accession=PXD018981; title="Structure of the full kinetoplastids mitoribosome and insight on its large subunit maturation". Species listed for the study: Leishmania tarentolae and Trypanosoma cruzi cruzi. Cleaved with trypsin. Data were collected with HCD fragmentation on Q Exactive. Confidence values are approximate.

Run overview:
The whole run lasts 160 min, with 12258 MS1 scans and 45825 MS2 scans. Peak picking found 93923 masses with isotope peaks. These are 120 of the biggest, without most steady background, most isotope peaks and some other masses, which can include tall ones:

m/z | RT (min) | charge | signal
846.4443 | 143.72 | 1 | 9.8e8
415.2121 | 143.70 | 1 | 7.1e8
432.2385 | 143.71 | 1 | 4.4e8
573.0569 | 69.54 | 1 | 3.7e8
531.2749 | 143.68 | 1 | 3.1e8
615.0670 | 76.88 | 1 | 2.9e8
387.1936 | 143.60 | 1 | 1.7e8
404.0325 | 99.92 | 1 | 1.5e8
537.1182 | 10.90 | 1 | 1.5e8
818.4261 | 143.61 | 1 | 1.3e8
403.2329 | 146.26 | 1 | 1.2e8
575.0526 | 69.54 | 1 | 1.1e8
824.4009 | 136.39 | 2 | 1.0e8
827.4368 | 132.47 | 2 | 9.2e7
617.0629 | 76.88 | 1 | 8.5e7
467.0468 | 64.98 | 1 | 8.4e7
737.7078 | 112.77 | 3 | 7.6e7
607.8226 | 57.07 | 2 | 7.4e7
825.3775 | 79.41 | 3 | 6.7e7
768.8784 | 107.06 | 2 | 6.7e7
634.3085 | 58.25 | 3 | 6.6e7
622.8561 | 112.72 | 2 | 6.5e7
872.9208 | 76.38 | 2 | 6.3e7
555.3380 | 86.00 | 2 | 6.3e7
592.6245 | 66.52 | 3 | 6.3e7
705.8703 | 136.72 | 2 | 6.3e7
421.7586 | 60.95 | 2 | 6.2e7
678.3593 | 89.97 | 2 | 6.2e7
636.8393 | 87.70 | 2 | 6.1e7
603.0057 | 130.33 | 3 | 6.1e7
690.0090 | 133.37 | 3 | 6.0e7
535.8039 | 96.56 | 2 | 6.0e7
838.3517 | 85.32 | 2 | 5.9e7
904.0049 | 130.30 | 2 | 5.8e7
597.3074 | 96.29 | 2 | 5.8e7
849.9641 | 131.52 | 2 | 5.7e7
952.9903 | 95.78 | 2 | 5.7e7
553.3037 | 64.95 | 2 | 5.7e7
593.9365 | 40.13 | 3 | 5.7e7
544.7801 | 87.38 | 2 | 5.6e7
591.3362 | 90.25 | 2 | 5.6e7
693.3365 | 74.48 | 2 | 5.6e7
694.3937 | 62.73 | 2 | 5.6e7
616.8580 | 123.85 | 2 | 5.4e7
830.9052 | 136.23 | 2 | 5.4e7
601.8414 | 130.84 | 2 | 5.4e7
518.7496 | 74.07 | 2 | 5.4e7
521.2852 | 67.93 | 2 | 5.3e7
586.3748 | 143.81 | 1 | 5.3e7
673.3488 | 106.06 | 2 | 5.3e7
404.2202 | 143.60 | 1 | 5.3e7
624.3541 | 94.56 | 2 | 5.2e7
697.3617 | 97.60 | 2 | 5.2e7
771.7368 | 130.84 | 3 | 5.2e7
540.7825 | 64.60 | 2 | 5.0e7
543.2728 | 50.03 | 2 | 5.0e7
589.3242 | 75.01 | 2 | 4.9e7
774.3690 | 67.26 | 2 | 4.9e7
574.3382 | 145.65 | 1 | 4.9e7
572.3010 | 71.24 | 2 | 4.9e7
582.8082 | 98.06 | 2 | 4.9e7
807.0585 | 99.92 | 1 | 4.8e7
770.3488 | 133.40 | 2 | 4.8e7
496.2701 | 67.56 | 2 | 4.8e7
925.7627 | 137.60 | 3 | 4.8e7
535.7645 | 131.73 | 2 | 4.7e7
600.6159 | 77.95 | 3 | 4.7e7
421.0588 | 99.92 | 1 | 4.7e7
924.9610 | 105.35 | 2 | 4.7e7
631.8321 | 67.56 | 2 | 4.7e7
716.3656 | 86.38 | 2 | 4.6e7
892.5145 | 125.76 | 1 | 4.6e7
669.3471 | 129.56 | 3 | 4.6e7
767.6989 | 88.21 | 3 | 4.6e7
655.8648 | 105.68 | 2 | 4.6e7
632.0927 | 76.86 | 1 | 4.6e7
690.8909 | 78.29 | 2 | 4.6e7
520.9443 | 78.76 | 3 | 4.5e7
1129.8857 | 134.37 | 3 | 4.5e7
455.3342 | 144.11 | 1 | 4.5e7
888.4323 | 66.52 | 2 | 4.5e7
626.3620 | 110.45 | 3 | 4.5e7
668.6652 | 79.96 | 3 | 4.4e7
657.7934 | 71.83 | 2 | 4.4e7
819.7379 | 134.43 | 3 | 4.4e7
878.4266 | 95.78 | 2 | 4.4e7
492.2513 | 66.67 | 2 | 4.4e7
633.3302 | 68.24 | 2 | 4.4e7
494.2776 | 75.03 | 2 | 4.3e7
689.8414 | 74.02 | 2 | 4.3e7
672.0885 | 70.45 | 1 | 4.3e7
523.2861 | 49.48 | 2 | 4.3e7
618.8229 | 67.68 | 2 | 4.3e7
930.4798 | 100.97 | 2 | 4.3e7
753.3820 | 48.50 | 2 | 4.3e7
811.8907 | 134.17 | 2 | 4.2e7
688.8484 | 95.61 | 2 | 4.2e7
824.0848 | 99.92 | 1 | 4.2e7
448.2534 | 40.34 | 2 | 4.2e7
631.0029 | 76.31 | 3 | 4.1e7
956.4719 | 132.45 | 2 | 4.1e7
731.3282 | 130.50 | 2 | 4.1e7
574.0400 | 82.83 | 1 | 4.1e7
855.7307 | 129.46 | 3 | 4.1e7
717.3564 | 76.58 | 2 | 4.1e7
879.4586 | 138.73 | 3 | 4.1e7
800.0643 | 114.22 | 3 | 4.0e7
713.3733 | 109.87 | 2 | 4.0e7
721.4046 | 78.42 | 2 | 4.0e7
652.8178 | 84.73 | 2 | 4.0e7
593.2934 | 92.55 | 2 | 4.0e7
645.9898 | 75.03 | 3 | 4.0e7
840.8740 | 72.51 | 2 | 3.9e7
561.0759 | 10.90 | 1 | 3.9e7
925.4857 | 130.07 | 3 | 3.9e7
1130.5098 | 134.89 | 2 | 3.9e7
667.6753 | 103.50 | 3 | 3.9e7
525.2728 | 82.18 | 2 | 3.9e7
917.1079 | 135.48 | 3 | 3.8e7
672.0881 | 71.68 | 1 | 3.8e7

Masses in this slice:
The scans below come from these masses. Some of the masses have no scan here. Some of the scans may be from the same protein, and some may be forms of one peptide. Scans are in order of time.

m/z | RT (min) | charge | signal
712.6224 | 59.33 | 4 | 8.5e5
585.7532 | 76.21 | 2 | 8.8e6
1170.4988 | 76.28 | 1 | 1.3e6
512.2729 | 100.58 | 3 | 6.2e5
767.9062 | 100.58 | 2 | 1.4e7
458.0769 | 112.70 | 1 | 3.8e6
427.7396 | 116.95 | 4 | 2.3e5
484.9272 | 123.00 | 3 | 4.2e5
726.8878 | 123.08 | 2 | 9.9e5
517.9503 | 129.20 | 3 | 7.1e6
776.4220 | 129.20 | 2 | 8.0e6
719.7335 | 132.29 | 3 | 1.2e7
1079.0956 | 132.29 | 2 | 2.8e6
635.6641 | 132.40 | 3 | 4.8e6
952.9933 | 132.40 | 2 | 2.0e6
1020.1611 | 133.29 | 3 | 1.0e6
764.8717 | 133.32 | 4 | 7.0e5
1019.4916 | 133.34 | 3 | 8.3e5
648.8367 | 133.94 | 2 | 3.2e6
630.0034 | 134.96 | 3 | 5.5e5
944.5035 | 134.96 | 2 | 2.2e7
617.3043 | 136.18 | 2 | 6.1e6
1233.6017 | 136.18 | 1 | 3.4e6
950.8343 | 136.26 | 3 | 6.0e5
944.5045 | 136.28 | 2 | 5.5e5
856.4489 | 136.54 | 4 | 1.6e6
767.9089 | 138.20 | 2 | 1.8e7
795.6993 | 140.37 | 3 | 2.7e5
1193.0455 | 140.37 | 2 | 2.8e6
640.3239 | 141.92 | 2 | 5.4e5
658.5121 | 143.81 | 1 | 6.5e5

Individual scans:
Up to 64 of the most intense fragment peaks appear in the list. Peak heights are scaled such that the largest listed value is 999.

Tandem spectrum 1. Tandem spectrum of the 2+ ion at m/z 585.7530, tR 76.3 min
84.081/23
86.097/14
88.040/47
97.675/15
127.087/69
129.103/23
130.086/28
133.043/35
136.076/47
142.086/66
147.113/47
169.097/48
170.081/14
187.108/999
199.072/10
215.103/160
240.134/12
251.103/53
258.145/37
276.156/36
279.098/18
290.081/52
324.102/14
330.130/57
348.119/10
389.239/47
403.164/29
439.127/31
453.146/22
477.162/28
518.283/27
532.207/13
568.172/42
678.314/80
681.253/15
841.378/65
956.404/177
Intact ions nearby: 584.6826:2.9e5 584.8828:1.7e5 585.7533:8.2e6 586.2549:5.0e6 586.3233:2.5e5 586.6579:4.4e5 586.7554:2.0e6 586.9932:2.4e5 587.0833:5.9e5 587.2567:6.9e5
Plausible peptides:
1) DVDYC(cam)ELEK (confidence 99%)
Source protein: Uncharacterized protein (LtaPh_3032500, A0A640KPI4)
Labelled peaks: 187.108 a2, 956.404 y7, 215.103 b2, 678.314 y5, 841.378 y6, 330.130 b3, 251.103 internal-DY-CO, 290.081 internal-C(cam)E, 389.239 y3, 136.076 immonium Y, 88.040 a1, 147.113 y1, 568.172 internal-DYC(cam)E, 258.145 y2-H2O, 276.156 y2, 133.043 immonium C(cam), 439.127 internal-DYC(cam), 403.164 internal-C(cam)EL, 130.086 y1-NH3, 518.283 y4, 84.081 immonium K-NH3, 129.103 y1-H2O, 453.146 internal-YC(cam)E, 279.098 internal-DY, 324.102 internal-YC(cam), 86.097 immonium L/I, 532.207 internal-C(cam)ELE

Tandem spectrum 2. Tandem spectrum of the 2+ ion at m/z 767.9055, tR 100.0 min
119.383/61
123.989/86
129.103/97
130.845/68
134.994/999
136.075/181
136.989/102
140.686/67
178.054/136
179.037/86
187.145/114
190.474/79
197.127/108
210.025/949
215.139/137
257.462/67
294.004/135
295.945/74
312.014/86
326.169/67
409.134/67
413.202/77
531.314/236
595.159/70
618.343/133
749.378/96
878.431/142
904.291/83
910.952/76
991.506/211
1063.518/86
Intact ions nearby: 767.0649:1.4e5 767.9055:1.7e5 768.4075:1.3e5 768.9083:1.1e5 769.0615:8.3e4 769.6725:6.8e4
Plausible peptides:
1) LTETVLEMSPTSVK (confidence 90%)
Source protein: Uncharacterized protein (LtaPh_3032500, A0A640KPI4)
Labelled peaks: 531.314 y5, 991.506 y9, 878.431 y8, 215.139 b2, 618.343 y6, 187.145 a2, 197.127 b2-H2O, 129.103 y1-H2O, 749.378 y7, 326.169 b3-H2O

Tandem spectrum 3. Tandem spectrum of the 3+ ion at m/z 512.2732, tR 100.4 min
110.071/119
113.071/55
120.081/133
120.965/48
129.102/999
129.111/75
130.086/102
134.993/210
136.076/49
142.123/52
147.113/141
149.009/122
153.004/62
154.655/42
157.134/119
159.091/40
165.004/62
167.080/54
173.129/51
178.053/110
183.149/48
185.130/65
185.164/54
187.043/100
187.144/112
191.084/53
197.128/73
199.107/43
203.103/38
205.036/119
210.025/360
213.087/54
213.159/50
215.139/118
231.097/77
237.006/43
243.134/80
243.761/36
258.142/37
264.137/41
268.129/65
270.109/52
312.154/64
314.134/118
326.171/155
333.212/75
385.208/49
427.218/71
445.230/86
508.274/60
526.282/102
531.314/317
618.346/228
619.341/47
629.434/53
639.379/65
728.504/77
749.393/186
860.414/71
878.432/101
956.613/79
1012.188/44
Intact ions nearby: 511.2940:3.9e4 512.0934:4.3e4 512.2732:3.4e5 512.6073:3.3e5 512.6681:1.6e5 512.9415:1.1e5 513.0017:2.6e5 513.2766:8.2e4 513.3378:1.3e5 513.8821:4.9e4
Same neutral mass as scan 2, at another charge and at about the same time. Shared peaks include that scan's b2, y5, y6, y7 and y8.
Plausible peptides:
1) LTETVLEMSPTSVK (confidence 99%)
Source protein: Uncharacterized protein (LtaPh_3032500, A0A640KPI4)
Labelled peaks: 129.102 y1-H2O, 531.314 y5, 618.346 y6, 749.393 y7, 326.171 b3-H2O, 147.113 y1, 215.139 b2, 187.144 a2, 130.086 y1-NH3, 526.282 b5-H2O, 878.432 y8, 445.230 b4, 333.212 y3, 197.128 b2-H2O, 860.414 y8-H2O, 427.218 b4-H2O, 639.379 b6-H2O, 385.208 internal-PTSV

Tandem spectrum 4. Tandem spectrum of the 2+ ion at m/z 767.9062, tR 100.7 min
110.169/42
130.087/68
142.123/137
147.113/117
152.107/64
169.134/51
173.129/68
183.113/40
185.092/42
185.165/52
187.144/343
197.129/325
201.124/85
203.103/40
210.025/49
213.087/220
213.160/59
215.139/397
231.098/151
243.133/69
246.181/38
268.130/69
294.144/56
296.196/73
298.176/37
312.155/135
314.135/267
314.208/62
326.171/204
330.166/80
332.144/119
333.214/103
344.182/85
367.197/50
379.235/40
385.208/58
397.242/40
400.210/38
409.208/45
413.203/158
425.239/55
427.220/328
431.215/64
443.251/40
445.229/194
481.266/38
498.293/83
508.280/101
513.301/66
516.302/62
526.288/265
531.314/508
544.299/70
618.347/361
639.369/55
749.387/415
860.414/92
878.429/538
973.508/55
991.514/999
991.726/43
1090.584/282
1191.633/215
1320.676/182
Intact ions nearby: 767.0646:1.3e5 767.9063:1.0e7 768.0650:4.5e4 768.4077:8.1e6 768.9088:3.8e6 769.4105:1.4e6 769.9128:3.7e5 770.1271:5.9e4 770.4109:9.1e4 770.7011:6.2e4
The same neutral mass as scan 3, at another charge and at about the same time. Recurring here: that scan's b2, b4, y1, y3, y5, y6, y7 and y8.
Plausible peptides:
1) LTETVLEMSPTSVK (confidence 99%)
Source protein: Uncharacterized protein (LtaPh_3032500, A0A640KPI4)
Labelled peaks: 991.514 y9, 878.429 y8, 531.314 y5, 749.387 y7, 215.139 b2, 618.347 y6, 187.144 a2, 427.220 b4-H2O, 197.129 b2-H2O, 1090.584 y10, 314.135 internal-TET-H2O, 526.288 b5-H2O, 213.087 internal-TE-H2O, 1191.633 y11, 326.171 b3-H2O, 445.229 b4, 1320.676 y12, 231.098 internal-TE, 312.155 internal-ETV-H2O, 332.144 internal-TET, 147.113 y1, 333.214 y3, 860.414 y8-H2O, 201.124 internal-TV, 344.182 b3, 330.166 internal-ETV, 296.196 internal-TVL-H2O, 544.299 b5, 243.133 internal-LE, 130.087 y1-NH3, 173.129 internal-TV-CO, 513.301 y5-H2O, 431.215 internal-TETV, 314.208 internal-TVL, 516.302 a5, 213.160 internal-VL, 385.208 internal-PTSV, 639.369 b6-H2O, 973.508 y9-H2O, 185.165 internal-VL-CO, 185.092 internal-SP, 183.113 internal-TV-H2O, 443.251 internal-ETVL, 203.103 internal-TE-CO, 246.181 y2

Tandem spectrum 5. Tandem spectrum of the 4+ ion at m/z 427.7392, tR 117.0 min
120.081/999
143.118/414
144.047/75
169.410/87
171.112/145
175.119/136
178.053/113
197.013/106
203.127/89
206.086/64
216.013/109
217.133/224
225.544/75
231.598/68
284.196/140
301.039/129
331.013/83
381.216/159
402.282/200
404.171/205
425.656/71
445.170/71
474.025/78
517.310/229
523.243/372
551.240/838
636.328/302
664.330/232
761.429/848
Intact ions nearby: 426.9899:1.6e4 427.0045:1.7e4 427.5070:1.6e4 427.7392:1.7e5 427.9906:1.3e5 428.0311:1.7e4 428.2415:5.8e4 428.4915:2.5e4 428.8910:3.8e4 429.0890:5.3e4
Plausible peptides:
1) RC(cam)SFILGIPFDKVR (confidence 99%)
Source protein: Uncharacterized protein (LtaPh_3032500, A0A640KPI4)
Labelled peaks: 120.081 immonium F, 761.429 y6, 551.240 b4, 143.118 internal-LG-CO, 523.243 a4, 636.328 a5, 664.330 b5, 517.310 y4, 404.171 b3, 402.282 y3, 381.216 y6(2+), 171.112 internal-LG, 284.196 internal-ILG, 175.119 y1

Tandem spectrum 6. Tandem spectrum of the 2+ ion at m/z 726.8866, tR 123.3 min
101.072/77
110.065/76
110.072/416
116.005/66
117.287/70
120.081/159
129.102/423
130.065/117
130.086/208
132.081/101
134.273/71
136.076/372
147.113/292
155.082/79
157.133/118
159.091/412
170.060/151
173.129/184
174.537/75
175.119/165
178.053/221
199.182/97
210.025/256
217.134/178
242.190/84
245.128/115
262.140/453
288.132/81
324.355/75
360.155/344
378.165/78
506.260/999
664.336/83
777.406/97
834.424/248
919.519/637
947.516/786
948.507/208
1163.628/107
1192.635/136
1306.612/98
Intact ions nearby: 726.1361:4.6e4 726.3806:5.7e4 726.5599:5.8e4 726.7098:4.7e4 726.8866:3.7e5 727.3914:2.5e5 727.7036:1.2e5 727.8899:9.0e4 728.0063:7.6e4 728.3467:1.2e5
Against scan 5, this peptide measures about 255.17 Da lighter. Shifted by that mass: scan 5's y3 to 147.113 (y1 here), y4 to 262.140 (y2 here), y6 to 506.260 (y4 here).
Plausible peptides:
1) RC(cam)SFILGIPFDK (confidence 99%)
Source protein: Uncharacterized protein (LtaPh_3032500, A0A640KPI4)
Labelled peaks: 506.260 y4, 947.516 b8, 919.519 a8, 262.140 y2, 129.102 y1-H2O, 360.155 internal-PFD, 147.113 y1, 834.424 b7, 130.086 y1-NH3, 120.081 immonium F, 777.406 b6

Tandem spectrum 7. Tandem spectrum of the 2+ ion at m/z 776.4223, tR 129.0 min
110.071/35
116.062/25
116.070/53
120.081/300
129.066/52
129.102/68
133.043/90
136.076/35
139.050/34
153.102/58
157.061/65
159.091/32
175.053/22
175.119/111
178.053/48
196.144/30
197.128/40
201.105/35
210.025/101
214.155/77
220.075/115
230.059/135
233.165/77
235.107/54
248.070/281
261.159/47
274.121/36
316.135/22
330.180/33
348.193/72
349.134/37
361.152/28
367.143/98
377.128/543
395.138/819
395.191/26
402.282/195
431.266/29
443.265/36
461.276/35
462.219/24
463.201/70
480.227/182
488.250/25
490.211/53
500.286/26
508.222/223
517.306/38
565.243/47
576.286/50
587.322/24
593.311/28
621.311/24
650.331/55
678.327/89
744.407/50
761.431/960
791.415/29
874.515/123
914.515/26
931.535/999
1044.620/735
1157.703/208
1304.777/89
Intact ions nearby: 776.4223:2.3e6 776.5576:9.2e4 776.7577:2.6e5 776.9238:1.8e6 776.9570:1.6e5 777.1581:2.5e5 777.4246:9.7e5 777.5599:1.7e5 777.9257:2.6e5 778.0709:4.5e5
Relative to scan 5, this peptide measures about 156.10 Da lighter. Recurring here: that scan's y1, y3, y4 and y6. Shifted by that mass: scan 5's b3 to 248.070 (b2 here), b4 to 395.138 (b3 here), b5 to 508.222 (b4 here).
Plausible peptides:
1) C(cam)SFILGIPFDKVR (confidence 99%)
Source protein: Uncharacterized protein (LtaPh_3032500, A0A640KPI4)
Labelled peaks: 931.535 y8, 761.431 y6, 395.138 b3, 1044.620 y9, 377.128 b3-H2O, 120.081 immonium F, 248.070 b2, 508.222 b4, 1157.703 y10, 402.282 y3, 480.227 a4, 230.059 b2-H2O, 874.515 y7, 220.075 a2, 175.119 y1, 367.143 a3, 133.043 a1, 1304.777 y11, 678.327 b6, 233.165 internal-FI-CO, 348.193 internal-SFI, 650.331 a6, 235.107 internal-SF, 490.211 b4-H2O, 744.407 y6-NH3, 261.159 internal-FI, 517.306 y4, 461.276 internal-SFIL, 330.180 internal-SFI-H2O, 431.266 internal-FILG, 791.415 b7, 593.311 a5, 500.286 y4-NH3, 914.515 y8-NH3, 488.250 internal-PFDK, 587.322 internal-PFDKV, 621.311 b5

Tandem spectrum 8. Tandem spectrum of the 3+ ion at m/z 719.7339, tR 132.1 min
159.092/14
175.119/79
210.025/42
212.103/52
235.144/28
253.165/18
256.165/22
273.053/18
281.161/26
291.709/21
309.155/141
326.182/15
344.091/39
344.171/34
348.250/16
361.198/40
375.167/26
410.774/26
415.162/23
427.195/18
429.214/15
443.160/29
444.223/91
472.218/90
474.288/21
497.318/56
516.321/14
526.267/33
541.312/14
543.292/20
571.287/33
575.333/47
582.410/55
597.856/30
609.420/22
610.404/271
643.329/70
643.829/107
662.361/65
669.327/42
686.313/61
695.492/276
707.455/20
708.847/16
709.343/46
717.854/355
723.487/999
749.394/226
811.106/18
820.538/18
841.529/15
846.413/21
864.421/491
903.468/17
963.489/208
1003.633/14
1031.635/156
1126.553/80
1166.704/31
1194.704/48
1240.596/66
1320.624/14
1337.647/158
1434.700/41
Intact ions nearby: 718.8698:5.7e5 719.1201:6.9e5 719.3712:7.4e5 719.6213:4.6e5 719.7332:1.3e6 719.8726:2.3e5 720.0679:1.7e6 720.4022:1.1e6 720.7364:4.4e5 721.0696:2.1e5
Plausible peptides:
1) IRNLLLPPNYVDSSTLWR (confidence 99%)
Source protein: Uncharacterized protein (LtaPh_3032500, A0A640KPI4)
Labelled peaks: 723.487 b6, 864.421 y7, 717.854 y12(2+), 695.492 a6, 610.404 b5, 749.394 y6, 963.489 y8, 1337.647 y11, 1031.635 b9, 309.155 internal-PPN, 472.218 internal-PPNY, 1126.553 y9, 175.119 y1, 1240.596 y10, 662.361 y5, 686.313 internal-PPNYVD, 497.318 b4, 582.410 a5, 212.103 internal-PN, 1194.704 b10, 575.333 y4, 709.343 y12-NH3(2+), 669.327 y11(2+), 1434.700 y12, 361.198 y2, 344.171 y2-NH3, 571.287 internal-PPNYV, 1166.704 a10, 597.856 b10(2+), 375.167 internal-PNY, 410.774 b7(2+), 846.413 y7-H2O, 820.538 b7, 253.165 b2-NH3, 708.847 y12-H2O(2+), 159.092 immonium W, 516.321 b9(2+), 1320.624 y11-NH3

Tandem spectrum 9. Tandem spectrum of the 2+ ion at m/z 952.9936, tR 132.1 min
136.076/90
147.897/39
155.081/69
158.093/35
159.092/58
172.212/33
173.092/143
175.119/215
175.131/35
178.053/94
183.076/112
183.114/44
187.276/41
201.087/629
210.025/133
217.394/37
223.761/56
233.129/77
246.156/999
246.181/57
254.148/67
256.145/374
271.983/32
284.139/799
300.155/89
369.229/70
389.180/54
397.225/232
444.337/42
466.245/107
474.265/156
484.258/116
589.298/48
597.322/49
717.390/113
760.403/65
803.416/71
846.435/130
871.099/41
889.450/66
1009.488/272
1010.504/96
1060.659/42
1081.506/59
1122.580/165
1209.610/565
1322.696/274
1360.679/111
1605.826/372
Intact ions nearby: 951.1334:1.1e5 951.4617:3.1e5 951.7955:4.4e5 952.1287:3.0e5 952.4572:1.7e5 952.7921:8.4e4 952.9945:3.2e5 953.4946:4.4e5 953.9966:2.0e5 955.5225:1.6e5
Plausible peptides:
1) EAVPWISLYEKDLDAR (confidence 99%)
Source protein: Uncharacterized protein (LtaPh_3032500, A0A640KPI4)
Labelled peaks: 246.156 y2, 284.139 internal-PW, 201.087 b2, 1209.610 y10, 256.145 internal-PW-CO, 1605.826 y13, 1322.696 y11, 1009.488 y8, 397.225 internal-PWI, 175.119 y1, 1122.580 y9, 474.265 y4, 173.092 a2, 846.435 y7, 484.258 internal-PWIS, 717.390 y6, 183.076 b2-H2O, 136.076 immonium Y, 300.155 b3, 803.416 y13(2+), 760.403 internal-PWISLY, 159.092 immonium W, 589.298 y5, 158.093 y1-NH3

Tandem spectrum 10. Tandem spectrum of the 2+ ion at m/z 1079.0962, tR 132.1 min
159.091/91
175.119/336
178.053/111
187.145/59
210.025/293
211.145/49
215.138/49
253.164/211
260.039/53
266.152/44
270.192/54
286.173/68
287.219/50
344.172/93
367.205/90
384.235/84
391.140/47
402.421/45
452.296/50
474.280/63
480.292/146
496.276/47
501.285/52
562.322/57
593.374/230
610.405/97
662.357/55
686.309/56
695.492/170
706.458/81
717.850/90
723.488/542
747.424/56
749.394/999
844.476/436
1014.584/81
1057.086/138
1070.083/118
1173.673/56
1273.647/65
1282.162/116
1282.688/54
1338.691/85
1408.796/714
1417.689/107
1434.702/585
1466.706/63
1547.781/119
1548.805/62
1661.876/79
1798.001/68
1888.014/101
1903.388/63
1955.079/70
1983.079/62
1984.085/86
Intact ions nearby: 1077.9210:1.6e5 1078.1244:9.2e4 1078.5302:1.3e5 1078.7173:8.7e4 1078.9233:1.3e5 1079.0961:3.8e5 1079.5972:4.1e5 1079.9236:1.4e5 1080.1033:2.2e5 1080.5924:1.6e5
The same neutral mass as scan 8, at another charge and at about the same time. Shared peaks include scan 8's b5, b6, y1, y5, y6, y12 and y12(2+).
Plausible peptides:
1) IRNLLLPPNYVDSSTLWR (confidence 90%)
Source protein: Uncharacterized protein (LtaPh_3032500, A0A640KPI4)
Labelled peaks: 749.394 y6, 1408.796 b12, 1434.702 y12, 723.488 b6, 175.119 y1, 593.374 b5-NH3, 253.164 b2-NH3, 695.492 a6, 480.292 b4-NH3, 1547.781 y13, 1070.083 prec-H2O(2+), 1417.689 y12-NH3, 1888.014 y16, 610.405 b5, 344.172 y2-NH3, 159.091 immonium W, 717.850 y12(2+), 367.205 b3-NH3, 1984.085 b17 isotope, 384.235 b3, 706.458 b6-NH3, 1955.079 a17, 474.280 y3, 1983.079 b17, 187.145 internal-TL-CO, 686.309 internal-PPNYVD, 662.357 y5, 270.192 b2, 215.138 internal-TL, 211.145 internal-LP

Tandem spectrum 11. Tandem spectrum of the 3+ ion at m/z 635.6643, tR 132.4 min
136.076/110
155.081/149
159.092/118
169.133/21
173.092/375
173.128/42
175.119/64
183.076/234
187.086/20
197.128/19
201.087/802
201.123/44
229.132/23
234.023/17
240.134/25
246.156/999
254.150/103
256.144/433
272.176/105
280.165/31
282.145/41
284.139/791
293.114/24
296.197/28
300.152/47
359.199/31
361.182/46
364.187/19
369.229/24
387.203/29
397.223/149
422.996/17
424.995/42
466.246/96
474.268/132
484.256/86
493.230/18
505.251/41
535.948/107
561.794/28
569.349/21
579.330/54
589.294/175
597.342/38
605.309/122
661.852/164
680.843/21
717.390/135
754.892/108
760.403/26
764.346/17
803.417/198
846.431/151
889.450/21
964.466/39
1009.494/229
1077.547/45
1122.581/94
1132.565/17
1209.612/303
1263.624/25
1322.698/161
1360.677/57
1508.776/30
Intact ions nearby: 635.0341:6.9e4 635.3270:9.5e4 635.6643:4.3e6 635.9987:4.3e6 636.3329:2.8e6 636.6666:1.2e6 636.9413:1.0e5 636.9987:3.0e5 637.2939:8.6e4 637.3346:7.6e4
Same neutral mass as scan 9, in a different charge state and at about the same time. Recurring here: that scan's y5, y6, y7, y8, y9, y10, y11 and y13(2+).
Plausible peptides:
1) EAVPWISLYEKDLDAR (confidence 99%)
Source protein: Uncharacterized protein (LtaPh_3032500, A0A640KPI4)
Labelled peaks: 246.156 y2, 201.087 b2, 284.139 internal-PW, 256.144 internal-PW-CO, 173.092 a2, 1209.612 y10, 183.076 b2-H2O, 1009.494 y8, 803.417 y13(2+), 589.294 y5, 661.852 y11(2+), 1322.698 y11, 846.431 y7, 397.223 internal-PWI, 717.390 y6, 474.268 y4, 605.309 y10(2+), 159.092 immonium W, 136.076 immonium Y, 754.892 y12(2+), 535.948 y13(3+), 1122.581 y9, 484.256 internal-PWIS, 175.119 y1, 300.152 b3, 361.182 y3, 201.123 internal-IS, 173.128 internal-IS-CO, 282.145 b3-H2O, 505.251 y8(2+), 597.342 internal-PWISL, 359.199 y6(2+), 1508.776 y12, 387.203 internal-WIS, 561.794 y9(2+), 760.403 internal-PWISLY, 293.114 internal-YE, 229.132 y2-NH3, 169.133 internal-VP-CO, 364.187 internal-SLY, 197.128 internal-VP, 493.230 internal-SLYE

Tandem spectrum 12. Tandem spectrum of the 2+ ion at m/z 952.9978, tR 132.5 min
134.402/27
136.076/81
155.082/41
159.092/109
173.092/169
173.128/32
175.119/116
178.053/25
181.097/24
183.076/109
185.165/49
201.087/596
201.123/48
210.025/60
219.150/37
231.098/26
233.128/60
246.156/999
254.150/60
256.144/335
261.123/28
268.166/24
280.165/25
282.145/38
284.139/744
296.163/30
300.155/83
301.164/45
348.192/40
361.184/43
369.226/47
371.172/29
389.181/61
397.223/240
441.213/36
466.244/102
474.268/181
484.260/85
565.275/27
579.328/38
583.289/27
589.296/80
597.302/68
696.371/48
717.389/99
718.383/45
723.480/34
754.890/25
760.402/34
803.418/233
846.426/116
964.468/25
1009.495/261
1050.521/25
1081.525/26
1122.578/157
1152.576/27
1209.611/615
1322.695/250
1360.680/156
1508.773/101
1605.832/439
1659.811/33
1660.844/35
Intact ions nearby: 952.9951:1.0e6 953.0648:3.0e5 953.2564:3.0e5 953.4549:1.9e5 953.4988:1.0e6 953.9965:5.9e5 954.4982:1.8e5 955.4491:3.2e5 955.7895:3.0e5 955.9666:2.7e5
The same precursor as scan 9 and at about the same time. Recurring here: scan 9's y6, y7, y8, y9, y10, y11, y13 and y13(2+).
Plausible peptides:
1) EAVPWISLYEKDLDAR (confidence 90%)
Source protein: Uncharacterized protein (LtaPh_3032500, A0A640KPI4)
Labelled peaks: 246.156 y2, 284.139 internal-PW, 1209.611 y10, 201.087 b2, 1605.832 y13, 256.144 internal-PW-CO, 1009.495 y8, 1322.695 y11, 397.223 internal-PWI, 803.418 y13(2+), 474.268 y4, 173.092 a2, 1122.578 y9, 846.426 y7, 175.119 y1, 159.092 immonium W, 183.076 b2-H2O, 1508.773 y12, 717.389 y6, 300.155 b3, 136.076 immonium Y, 589.296 y5, 696.371 b6, 201.123 internal-IS, 361.184 y3, 282.145 b3-H2O, 760.402 internal-PWISLY, 173.128 internal-IS-CO, 565.275 b5-H2O, 583.289 b5, 754.890 y12(2+), 268.166 internal-AVP

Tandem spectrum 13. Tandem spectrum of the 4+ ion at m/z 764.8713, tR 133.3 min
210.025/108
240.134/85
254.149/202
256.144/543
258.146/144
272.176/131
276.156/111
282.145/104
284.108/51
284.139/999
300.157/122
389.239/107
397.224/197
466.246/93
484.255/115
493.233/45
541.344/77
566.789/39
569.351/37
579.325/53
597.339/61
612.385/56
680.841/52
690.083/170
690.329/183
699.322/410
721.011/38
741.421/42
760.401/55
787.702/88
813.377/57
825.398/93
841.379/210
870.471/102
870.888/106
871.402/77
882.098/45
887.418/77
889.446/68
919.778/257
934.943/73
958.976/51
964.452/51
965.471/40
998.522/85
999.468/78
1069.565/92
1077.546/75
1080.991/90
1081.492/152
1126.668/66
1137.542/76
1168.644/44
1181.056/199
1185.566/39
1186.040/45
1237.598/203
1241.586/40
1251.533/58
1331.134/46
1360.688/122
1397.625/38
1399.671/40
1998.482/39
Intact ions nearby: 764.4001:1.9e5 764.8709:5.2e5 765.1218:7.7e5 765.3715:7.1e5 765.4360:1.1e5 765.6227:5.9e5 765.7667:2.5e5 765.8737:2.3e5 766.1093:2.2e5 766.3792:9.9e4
Against scan 11, this peptide measures about 1151.49 Da heavier. Shared peaks include scan 11's b3. Shifted by that mass, divided by the ion's charge: scan 11's y2 to 1397.625 (y11 here), y6(2+) to 934.943 (y15(2+) here), y8(2+) to 1080.991 (y17(2+) here), y9(2+) to 1137.542 (y18(2+) here), y10(2+) to 1181.056 (y19(2+) here).
Plausible peptides:
1) EAVPWISLYEKDLDARDVDYC(cam)ELEK (confidence 99%)
Source protein: Uncharacterized protein (LtaPh_3032500, A0A640KPI4)
Labelled peaks: 699.322 y11(2+), 919.778 y22(3+), 841.379 y6, 1237.598 y20(2+), 1181.056 y19(2+), 397.224 internal-PWI, 690.329 y11-H2O(2+), 690.083 y22(4+), 1081.492 y17(2+) isotope, 258.146 y2-H2O, 300.157 b3, 484.255 internal-PWIS, 276.156 y2, 389.239 y3, 870.888 y14(2+), 282.145 b3-H2O, 825.398 y20(3+), 1080.991 y17(2+), 787.702 y19(3+), 999.468 y16(2+), 887.418 y21(3+), 1137.542 y18(2+), 934.943 y15(2+), 597.339 internal-PWISL, 813.377 y13(2+), 760.401 internal-PWISLY, 493.233 internal-SLYE, 1397.625 y11, 721.011 y17(3+)

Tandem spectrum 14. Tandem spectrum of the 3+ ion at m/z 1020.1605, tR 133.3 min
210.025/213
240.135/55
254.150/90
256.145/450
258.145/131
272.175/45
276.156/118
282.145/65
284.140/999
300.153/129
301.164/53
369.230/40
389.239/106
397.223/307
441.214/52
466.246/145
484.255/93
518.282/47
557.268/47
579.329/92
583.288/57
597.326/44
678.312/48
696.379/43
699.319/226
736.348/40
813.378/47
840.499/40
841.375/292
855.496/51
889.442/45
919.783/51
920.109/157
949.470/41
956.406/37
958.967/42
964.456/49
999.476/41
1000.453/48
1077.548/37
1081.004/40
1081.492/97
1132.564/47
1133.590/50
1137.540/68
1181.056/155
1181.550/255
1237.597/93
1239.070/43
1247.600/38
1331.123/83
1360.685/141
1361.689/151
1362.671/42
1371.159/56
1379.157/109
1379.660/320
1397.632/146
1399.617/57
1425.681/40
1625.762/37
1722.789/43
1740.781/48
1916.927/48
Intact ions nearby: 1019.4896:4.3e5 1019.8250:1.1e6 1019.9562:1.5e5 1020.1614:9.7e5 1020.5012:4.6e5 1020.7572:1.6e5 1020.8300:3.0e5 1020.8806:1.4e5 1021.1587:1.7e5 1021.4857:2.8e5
Plausible peptides:
1) EAVPWISLYEKDLDARDVDYC(cam)ELEK via the M+2 peak (confidence 99%)
Source protein: Uncharacterized protein (LtaPh_3032500, A0A640KPI4)
Labelled peaks: 1379.660 y22(2+) isotope, 397.223 internal-PWI, 841.375 y6, 1181.550 b20-NH3(2+), 699.319 y11(2+), 1181.056 y19(2+), 1397.632 y11, 258.145 y2-H2O, 300.153 b3, 276.156 y2, 1379.157 y22(2+), 389.239 y3, 1237.597 y20(2+), 484.255 internal-PWIS, 1137.540 y18(2+), 282.145 b3-H2O, 583.288 b5, 1740.781 y14, 678.312 y5, 813.378 y13(2+), 518.282 y4, 1722.789 y14-H2O, 696.379 b6, 999.476 y16(2+), 1081.004 y17(2+), 1625.762 y13, 956.406 y7

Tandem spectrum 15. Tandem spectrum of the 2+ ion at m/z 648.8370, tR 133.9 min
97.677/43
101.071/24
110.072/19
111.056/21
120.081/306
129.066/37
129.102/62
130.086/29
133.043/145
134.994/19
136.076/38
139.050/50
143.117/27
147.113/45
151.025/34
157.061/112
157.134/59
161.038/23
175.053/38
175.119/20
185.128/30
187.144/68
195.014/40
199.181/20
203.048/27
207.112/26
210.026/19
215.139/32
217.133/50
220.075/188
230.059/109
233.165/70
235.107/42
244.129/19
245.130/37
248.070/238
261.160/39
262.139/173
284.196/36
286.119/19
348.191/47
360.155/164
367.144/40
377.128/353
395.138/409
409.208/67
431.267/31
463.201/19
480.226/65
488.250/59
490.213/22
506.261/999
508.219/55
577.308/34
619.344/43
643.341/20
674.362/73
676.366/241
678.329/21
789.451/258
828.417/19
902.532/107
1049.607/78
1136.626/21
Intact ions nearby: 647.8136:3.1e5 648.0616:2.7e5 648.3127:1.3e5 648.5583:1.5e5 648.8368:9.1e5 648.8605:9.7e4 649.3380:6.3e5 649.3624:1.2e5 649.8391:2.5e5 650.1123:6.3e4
Compared with scan 6, this peptide measures about 156.10 Da lighter. Shared peaks include scan 6's y1, y2 and y4. Shifted by that mass: that scan's b7 to 678.329 (b6 here).
Plausible peptides:
1) C(cam)SFILGIPFDK (confidence 99%)
Source protein: Uncharacterized protein (LtaPh_3032500, A0A640KPI4)
Labelled peaks: 506.261 y4, 395.138 b3, 377.128 b3-H2O, 120.081 immonium F, 789.451 y7, 676.366 y6, 248.070 b2, 220.075 a2, 262.139 y2, 360.155 internal-PFD, 133.043 a1, 230.059 b2-H2O, 902.532 y8, 1049.607 y9, 233.165 internal-FI-CO, 409.208 y3, 480.226 a4, 129.102 y1-H2O, 488.250 y4-H2O, 508.219 b4, 217.133 internal-PF-CO, 348.191 internal-SFI, 147.113 y1, 619.344 y5, 235.107 internal-SF, 367.144 a3, 261.160 internal-FI, 245.130 internal-PF, 284.196 internal-ILG, 431.267 internal-FILG, 130.086 y1-NH3, 207.112 internal-SF-CO, 490.213 b4-H2O, 1136.626 y10, 678.329 b6, 244.129 y2-H2O

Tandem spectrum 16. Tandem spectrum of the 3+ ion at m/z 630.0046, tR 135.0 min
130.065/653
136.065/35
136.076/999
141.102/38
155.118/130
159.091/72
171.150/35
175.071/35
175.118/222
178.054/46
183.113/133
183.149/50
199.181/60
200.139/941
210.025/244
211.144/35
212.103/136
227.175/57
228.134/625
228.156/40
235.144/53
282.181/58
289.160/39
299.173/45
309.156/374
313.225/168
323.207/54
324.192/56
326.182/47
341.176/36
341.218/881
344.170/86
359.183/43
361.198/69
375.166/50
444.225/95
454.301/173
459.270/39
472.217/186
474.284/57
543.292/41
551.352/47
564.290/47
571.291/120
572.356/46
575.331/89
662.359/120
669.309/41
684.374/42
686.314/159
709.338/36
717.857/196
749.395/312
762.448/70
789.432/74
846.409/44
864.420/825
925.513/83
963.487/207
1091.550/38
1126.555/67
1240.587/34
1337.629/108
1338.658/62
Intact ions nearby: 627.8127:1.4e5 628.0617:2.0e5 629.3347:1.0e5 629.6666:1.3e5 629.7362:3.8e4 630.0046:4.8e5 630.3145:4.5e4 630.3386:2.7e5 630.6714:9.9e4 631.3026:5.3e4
Against scan 10, the neutral mass is about 269.19 Da lighter. The peaks in common include scan 10's y1, y3, y5, y6 and y12(2+). Shifted by that mass: that scan's b5 to 341.218 (b3 here), b6 to 454.301 (b4 here).
Plausible peptides:
1) NLLLPPNYVDSSTLWR (confidence 99%)
Source protein: Uncharacterized protein (LtaPh_3032500, A0A640KPI4)
Labelled peaks: 136.076 immonium Y, 200.139 a2, 341.218 b3, 864.420 y7, 228.134 b2, 309.156 internal-PPN, 749.395 y6, 175.118 y1, 963.487 y8, 717.857 y12(2+), 472.217 internal-PPNY, 454.301 b4, 313.225 a3, 686.314 internal-PPNYVD, 212.103 internal-PN, 662.359 y5, 1337.629 y11, 575.331 y4, 344.170 y2-NH3, 925.513 b8, 159.091 immonium W, 762.448 b7, 361.198 y2, 1126.555 y9, 199.181 internal-LL-CO, 474.284 y3, 227.175 internal-LL, 324.192 b3-NH3, 323.207 b3-H2O, 375.166 internal-PNY, 183.149 internal-LP-CO, 551.352 b5, 846.409 y7-H2O, 709.338 y12-NH3(2+), 175.071 internal-SS, 211.144 internal-LP, 1240.587 y10

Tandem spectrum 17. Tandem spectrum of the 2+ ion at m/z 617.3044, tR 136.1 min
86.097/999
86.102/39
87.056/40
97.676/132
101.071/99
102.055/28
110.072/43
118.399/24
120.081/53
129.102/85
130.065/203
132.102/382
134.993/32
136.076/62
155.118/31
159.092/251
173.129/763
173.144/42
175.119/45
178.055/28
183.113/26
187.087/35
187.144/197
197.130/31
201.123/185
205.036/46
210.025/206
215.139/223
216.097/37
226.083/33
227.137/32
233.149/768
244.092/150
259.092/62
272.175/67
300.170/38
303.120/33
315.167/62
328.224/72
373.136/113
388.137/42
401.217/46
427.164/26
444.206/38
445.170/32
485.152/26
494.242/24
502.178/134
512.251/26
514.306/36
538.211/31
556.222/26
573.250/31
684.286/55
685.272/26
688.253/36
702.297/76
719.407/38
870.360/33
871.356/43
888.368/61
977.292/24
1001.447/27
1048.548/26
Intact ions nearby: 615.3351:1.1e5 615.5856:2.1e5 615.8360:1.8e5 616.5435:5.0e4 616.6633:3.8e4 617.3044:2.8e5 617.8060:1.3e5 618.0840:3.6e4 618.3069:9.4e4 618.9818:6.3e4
Plausible peptides:
1) TVNEEEWLTL (confidence 99%)
Source protein: Uncharacterized protein (LtaPh_3032500, A0A640KPI4)
Labelled peaks: 86.097 immonium L/I, 233.149 y2, 173.129 a2, 132.102 y1, 159.092 immonium W, 215.139 y2-H2O, 201.123 b2, 244.092 internal-NE, 502.178 internal-NEEE, 373.136 internal-NEE, 702.297 b6, 328.224 y3-H2O, 272.175 internal-WL-CO, 315.167 b3, 259.092 internal-EE, 888.368 b7, 684.286 b6-H2O, 401.217 internal-WLT, 871.356 b7-NH3, 388.137 internal-EEE, 87.056 immonium N, 300.170 internal-WL, 444.206 b4, 216.097 internal-NE-CO, 514.306 y4-H2O, 226.083 internal-NE-H2O, 870.360 b7-H2O, 445.170 internal-EEW, 573.250 b5, 102.055 immonium E, 1001.447 b8, 685.272 b6-NH3, 183.113 b2-H2O, 556.222 b5-NH3, 427.164 internal-EEW-H2O

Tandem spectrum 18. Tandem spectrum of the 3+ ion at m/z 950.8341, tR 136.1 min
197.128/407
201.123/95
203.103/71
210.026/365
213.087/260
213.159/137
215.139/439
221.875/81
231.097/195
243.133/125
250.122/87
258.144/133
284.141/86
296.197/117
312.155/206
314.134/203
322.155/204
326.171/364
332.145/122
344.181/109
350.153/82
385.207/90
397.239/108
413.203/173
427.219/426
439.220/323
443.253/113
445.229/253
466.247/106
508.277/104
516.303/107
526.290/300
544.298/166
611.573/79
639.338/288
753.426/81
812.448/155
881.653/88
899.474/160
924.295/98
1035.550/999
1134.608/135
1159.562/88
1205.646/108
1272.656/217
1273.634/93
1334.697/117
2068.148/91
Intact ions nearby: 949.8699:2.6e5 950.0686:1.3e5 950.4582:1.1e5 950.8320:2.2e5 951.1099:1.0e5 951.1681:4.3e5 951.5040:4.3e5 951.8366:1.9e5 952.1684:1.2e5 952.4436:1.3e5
Compared with scan 4, the neutral mass is about 1315.68 Da heavier. Shared peaks include that scan's b2, b3, b4 and b5.
Plausible peptides:
1) LTETVLEMSPTSVKEAVPWISLYEK (confidence 90%)
Source protein: Uncharacterized protein (LtaPh_3032500, A0A640KPI4)
Labelled peaks: 1035.550 y8, 215.139 b2, 427.219 b4-H2O, 197.128 b2-H2O, 326.171 b3-H2O, 439.220 y3, 526.290 b5-H2O, 639.338 y5, 213.087 internal-TE-H2O, 445.229 b4, 314.134 internal-TET-H2O, 231.097 internal-TE, 544.298 b5, 899.474 b17-H2O(2+), 213.159 internal-VL, 1134.608 y9, 258.144 y2-H2O, 243.133 internal-LE, 332.145 internal-TET, 1334.697 y11, 443.253 internal-ETVL, 344.181 b3, 1205.646 y10, 516.303 a5, 201.123 internal-TV, 385.207 internal-PTSV, 284.141 internal-PW, 203.103 internal-TE-CO

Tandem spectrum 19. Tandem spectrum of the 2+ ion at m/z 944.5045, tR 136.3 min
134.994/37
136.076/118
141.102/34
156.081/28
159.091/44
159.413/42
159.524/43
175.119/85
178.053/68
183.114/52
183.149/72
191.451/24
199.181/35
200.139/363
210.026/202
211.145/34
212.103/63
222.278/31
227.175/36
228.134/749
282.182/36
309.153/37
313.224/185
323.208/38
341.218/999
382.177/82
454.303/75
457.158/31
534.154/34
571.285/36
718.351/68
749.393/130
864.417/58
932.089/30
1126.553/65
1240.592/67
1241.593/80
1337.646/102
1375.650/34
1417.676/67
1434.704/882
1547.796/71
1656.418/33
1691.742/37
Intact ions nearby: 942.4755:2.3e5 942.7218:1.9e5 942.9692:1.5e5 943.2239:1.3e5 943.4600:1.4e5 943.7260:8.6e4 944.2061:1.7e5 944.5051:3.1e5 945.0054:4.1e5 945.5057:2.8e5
The same neutral mass as scan 16, in a different charge state. The peaks in common include scan 16's b3, b4, y1, y6, y7, y9, y10 and y11.
Plausible peptides:
1) NLLLPPNYVDSSTLWR (confidence 99%)
Source protein: Uncharacterized protein (LtaPh_3032500, A0A640KPI4)
Labelled peaks: 341.218 b3, 1434.704 y12, 228.134 b2, 200.139 a2, 313.224 a3, 749.393 y6, 136.076 immonium Y, 1337.646 y11, 175.119 y1, 1241.593 y10 isotope, 454.303 b4, 183.149 internal-LP-CO, 1547.796 y13, 1240.592 y10, 1417.676 y12-NH3, 1126.553 y9, 212.103 internal-PN, 864.417 y7, 159.091 immonium W, 323.208 b3-H2O, 309.153 internal-PPN, 571.285 internal-PPNYV, 227.175 internal-LL, 199.181 internal-LL-CO, 211.145 internal-LP

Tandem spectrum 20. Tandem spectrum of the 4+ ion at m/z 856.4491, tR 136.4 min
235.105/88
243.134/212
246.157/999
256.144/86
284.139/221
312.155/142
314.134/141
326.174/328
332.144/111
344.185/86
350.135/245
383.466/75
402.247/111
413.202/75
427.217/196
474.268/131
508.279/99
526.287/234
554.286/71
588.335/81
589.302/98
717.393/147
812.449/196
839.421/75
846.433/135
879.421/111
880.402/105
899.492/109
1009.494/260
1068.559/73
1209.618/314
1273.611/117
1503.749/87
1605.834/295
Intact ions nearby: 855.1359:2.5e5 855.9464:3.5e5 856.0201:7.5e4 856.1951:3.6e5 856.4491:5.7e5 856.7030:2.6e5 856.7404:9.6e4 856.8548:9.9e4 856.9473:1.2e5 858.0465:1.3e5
Plausible peptides:
1) LTETVLEMSPTSVKEAVPWISLYEKDLDAR via the M+2 peak (confidence 90%)
Source protein: Uncharacterized protein (LtaPh_3032500, A0A640KPI4)
Labelled peaks: 246.157 y2, 326.174 b3-H2O, 1209.618 y10, 1605.834 y13, 1009.494 y8, 526.287 b5-H2O, 284.139 internal-PW, 243.134 internal-LE, 427.217 b4-H2O, 717.393 y6, 314.134 internal-TET-H2O, 846.433 y7, 474.268 y4, 332.144 internal-TET, 589.302 y5, 344.185 b3, 256.144 internal-PW-CO

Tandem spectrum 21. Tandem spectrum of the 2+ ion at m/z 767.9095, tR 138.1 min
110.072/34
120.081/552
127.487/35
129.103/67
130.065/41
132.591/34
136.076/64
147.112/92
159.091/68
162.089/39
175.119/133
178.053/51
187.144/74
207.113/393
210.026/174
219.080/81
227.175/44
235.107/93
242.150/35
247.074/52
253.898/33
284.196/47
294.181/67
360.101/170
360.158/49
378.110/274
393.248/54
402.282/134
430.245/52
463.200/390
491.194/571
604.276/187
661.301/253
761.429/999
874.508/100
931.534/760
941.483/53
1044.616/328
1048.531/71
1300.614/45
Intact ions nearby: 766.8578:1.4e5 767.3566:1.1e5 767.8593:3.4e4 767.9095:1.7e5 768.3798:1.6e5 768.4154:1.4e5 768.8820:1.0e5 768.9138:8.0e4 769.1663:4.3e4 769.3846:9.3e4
Against scan 7, the neutral mass is about 17.03 Da lighter. Shared peaks include that scan's y1, y3, y6, y7, y8 and y9. Moved by the same mass: that scan's b3 to 378.110, b4 to 491.194, b5 to 604.276, b6 to 661.301.
Plausible peptides:
1) C(pyrocam)SFILGIPFDKVR (confidence 70%)
Source protein: Uncharacterized protein (LtaPh_3032500, A0A640KPI4), if the peptide is right
Labelled peaks: 761.429 y6, 931.534 y8, 491.194 b4, 120.081 immonium F, 207.113 internal-SF-CO, 463.200 a4, 1044.616 y9, 378.110 b3, 661.301 b6, 604.276 b5, 360.101 b3-H2O, 402.282 y3, 175.119 y1, 874.508 y7, 235.107 internal-SF, 284.196 internal-ILG, 227.175 internal-IL

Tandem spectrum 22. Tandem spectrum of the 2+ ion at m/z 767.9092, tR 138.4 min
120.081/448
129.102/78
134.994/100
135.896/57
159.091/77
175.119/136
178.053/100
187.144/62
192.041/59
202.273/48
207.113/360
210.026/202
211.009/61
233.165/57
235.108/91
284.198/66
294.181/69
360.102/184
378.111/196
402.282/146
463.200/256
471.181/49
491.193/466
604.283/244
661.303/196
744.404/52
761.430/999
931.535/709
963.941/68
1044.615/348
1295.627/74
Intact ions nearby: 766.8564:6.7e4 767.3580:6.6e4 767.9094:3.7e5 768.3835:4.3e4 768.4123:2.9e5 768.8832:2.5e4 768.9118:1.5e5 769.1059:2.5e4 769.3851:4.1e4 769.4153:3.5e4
Relative to scan 7, this peptide measures about 17.03 Da lighter. The peaks in common include scan 7's y1, y3, y6, y8 and y9. Moved by the same mass: that scan's b3 to 378.111, b4 to 491.193, b5 to 604.283, b6 to 661.303.
Plausible peptides:
1) C(pyrocam)SFILGIPFDKVR (confidence 70%)
Source protein: Uncharacterized protein (LtaPh_3032500, A0A640KPI4), if the peptide is right
Labelled peaks: 761.430 y6, 931.535 y8, 491.193 b4, 120.081 immonium F, 207.113 internal-SF-CO, 1044.615 y9, 463.200 a4, 604.283 b5, 661.303 b6, 378.111 b3, 360.102 b3-H2O, 402.282 y3, 175.119 y1, 235.108 internal-SF, 284.198 internal-ILG, 744.404 y6-NH3

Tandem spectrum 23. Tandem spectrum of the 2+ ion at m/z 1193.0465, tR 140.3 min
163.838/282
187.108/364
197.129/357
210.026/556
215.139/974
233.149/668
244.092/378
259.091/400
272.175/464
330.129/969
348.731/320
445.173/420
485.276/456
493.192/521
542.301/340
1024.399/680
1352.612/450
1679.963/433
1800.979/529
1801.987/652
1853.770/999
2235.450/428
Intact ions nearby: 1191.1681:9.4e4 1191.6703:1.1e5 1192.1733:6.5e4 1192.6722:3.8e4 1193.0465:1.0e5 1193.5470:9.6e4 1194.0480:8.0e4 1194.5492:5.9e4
Compared with scan 17, the neutral mass is about 1151.48 Da heavier. Recurring here: that scan's y2. Shifted by that mass: that scan's b2 to 1352.612 (b11 here), b6 to 1853.770 (b15 here).
Plausible peptides:
1) DVDYC(cam)ELEKTVNEEEWLTL (confidence 90%)
Source protein: Uncharacterized protein (LtaPh_3032500, A0A640KPI4)
Labelled peaks: 1853.770 b15, 215.139 y2-H2O, 330.129 b3, 1024.399 b8, 233.149 y2, 493.192 b4, 1352.612 b11, 445.173 internal-EEW, 259.091 internal-EE, 244.092 internal-NE, 187.108 a2

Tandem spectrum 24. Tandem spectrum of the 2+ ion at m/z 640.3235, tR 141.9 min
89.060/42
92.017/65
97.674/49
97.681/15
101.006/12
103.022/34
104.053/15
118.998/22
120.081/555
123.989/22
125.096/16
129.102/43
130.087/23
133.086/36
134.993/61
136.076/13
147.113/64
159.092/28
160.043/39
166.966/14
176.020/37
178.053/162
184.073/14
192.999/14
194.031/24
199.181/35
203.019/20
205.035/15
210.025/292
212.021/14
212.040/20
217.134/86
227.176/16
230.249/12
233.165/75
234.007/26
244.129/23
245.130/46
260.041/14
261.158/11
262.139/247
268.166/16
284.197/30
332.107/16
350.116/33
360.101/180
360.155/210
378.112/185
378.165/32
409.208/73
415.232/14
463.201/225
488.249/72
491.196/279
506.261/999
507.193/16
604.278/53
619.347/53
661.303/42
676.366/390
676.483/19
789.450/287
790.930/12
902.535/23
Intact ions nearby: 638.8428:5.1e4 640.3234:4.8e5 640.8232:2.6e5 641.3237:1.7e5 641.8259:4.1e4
Against scan 15, this peptide measures about 17.03 Da lighter. Shared peaks include scan 15's y1, y2, y3, y4, y5, y6, y7 and y8. Moved by the same mass: that scan's b3 to 378.112, b4 to 491.196, b6 to 661.303.
Plausible peptides:
1) C(pyrocam)SFILGIPFDK (confidence 70%)
Source protein: Uncharacterized protein (LtaPh_3032500, A0A640KPI4), if the peptide is right
Labelled peaks: 506.261 y4, 120.081 immonium F, 676.366 y6, 789.450 y7, 491.196 b4, 262.139 y2, 463.201 a4, 360.155 internal-PFD, 378.112 b3, 360.101 b3-H2O, 217.134 internal-PF-CO, 233.165 internal-FI-CO, 409.208 y3, 488.249 y4-H2O, 147.113 y1, 604.278 b5, 619.347 y5, 245.130 internal-PF, 129.102 y1-H2O, 661.303 b6, 199.181 internal-IL-CO, 350.116 a3, 284.197 internal-ILG, 244.129 y2-H2O, 130.087 y1-NH3, 902.535 y8, 268.166 internal-GIP, 227.176 internal-IL, 415.232 internal-GIPF, 261.158 internal-FI

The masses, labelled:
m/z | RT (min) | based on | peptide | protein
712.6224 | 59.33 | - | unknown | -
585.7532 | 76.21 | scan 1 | DVDYC(cam)ELEK | Uncharacterized protein (A0A640KPI4)
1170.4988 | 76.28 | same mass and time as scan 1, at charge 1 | DVDYC(cam)ELEK | Uncharacterized protein (A0A640KPI4)
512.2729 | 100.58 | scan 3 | LTETVLEMSPTSVK | Uncharacterized protein (A0A640KPI4)
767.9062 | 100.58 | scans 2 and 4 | LTETVLEMSPTSVK | Uncharacterized protein (A0A640KPI4)
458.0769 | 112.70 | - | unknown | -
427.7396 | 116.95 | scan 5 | RC(cam)SFILGIPFDKVR | Uncharacterized protein (A0A640KPI4)
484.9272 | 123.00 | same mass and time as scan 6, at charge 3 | RC(cam)SFILGIPFDK | Uncharacterized protein (A0A640KPI4)
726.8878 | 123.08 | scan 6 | RC(cam)SFILGIPFDK | Uncharacterized protein (A0A640KPI4)
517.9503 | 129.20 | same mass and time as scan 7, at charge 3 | C(cam)SFILGIPFDKVR | Uncharacterized protein (A0A640KPI4)
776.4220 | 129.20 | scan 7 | C(cam)SFILGIPFDKVR | Uncharacterized protein (A0A640KPI4)
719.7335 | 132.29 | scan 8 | IRNLLLPPNYVDSSTLWR | Uncharacterized protein (A0A640KPI4)
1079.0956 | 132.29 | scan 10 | IRNLLLPPNYVDSSTLWR | Uncharacterized protein (A0A640KPI4)
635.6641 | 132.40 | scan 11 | EAVPWISLYEKDLDAR | Uncharacterized protein (A0A640KPI4)
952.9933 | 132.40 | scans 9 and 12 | EAVPWISLYEKDLDAR | Uncharacterized protein (A0A640KPI4)
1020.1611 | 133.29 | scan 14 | EAVPWISLYEKDLDARDVDYC(cam)ELEK via the M+2 peak | Uncharacterized protein (A0A640KPI4)
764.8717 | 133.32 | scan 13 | EAVPWISLYEKDLDARDVDYC(cam)ELEK | Uncharacterized protein (A0A640KPI4)
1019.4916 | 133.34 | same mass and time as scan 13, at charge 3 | EAVPWISLYEKDLDARDVDYC(cam)ELEK | Uncharacterized protein (A0A640KPI4)
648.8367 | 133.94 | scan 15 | C(cam)SFILGIPFDK | Uncharacterized protein (A0A640KPI4)
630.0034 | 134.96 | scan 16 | NLLLPPNYVDSSTLWR | Uncharacterized protein (A0A640KPI4)
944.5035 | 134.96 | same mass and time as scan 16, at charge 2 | NLLLPPNYVDSSTLWR | Uncharacterized protein (A0A640KPI4)
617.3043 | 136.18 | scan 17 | TVNEEEWLTL | Uncharacterized protein (A0A640KPI4)
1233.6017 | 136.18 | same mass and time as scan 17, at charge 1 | TVNEEEWLTL | Uncharacterized protein (A0A640KPI4)
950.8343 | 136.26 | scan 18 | LTETVLEMSPTSVKEAVPWISLYEK | Uncharacterized protein (A0A640KPI4)
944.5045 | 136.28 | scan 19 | NLLLPPNYVDSSTLWR | Uncharacterized protein (A0A640KPI4)
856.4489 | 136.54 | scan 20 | LTETVLEMSPTSVKEAVPWISLYEKDLDAR via the M+2 peak | Uncharacterized protein (A0A640KPI4)
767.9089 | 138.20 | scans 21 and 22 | C(pyrocam)SFILGIPFDKVR (uncertain) | Uncharacterized protein (A0A640KPI4), if the peptide is right
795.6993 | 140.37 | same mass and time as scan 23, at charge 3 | DVDYC(cam)ELEKTVNEEEWLTL | Uncharacterized protein (A0A640KPI4)
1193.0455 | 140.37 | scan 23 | DVDYC(cam)ELEKTVNEEEWLTL | Uncharacterized protein (A0A640KPI4)
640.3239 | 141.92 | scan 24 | C(pyrocam)SFILGIPFDK (uncertain) | Uncharacterized protein (A0A640KPI4), if the peptide is right
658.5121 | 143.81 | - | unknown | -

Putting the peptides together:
- Scans 1, 2, 3, 4, 5, 6, 7, 8, 9, 10, 11, 12, 13, 14, 15, 16, 17, 18, 19, 20 and 23: 14 peptides of Uncharacterized protein (LtaPh_3032500, A0A640KPI4). These scans cover residues 453-533 of its 533 residues. Scans 21, 22 and 24 may belong here too.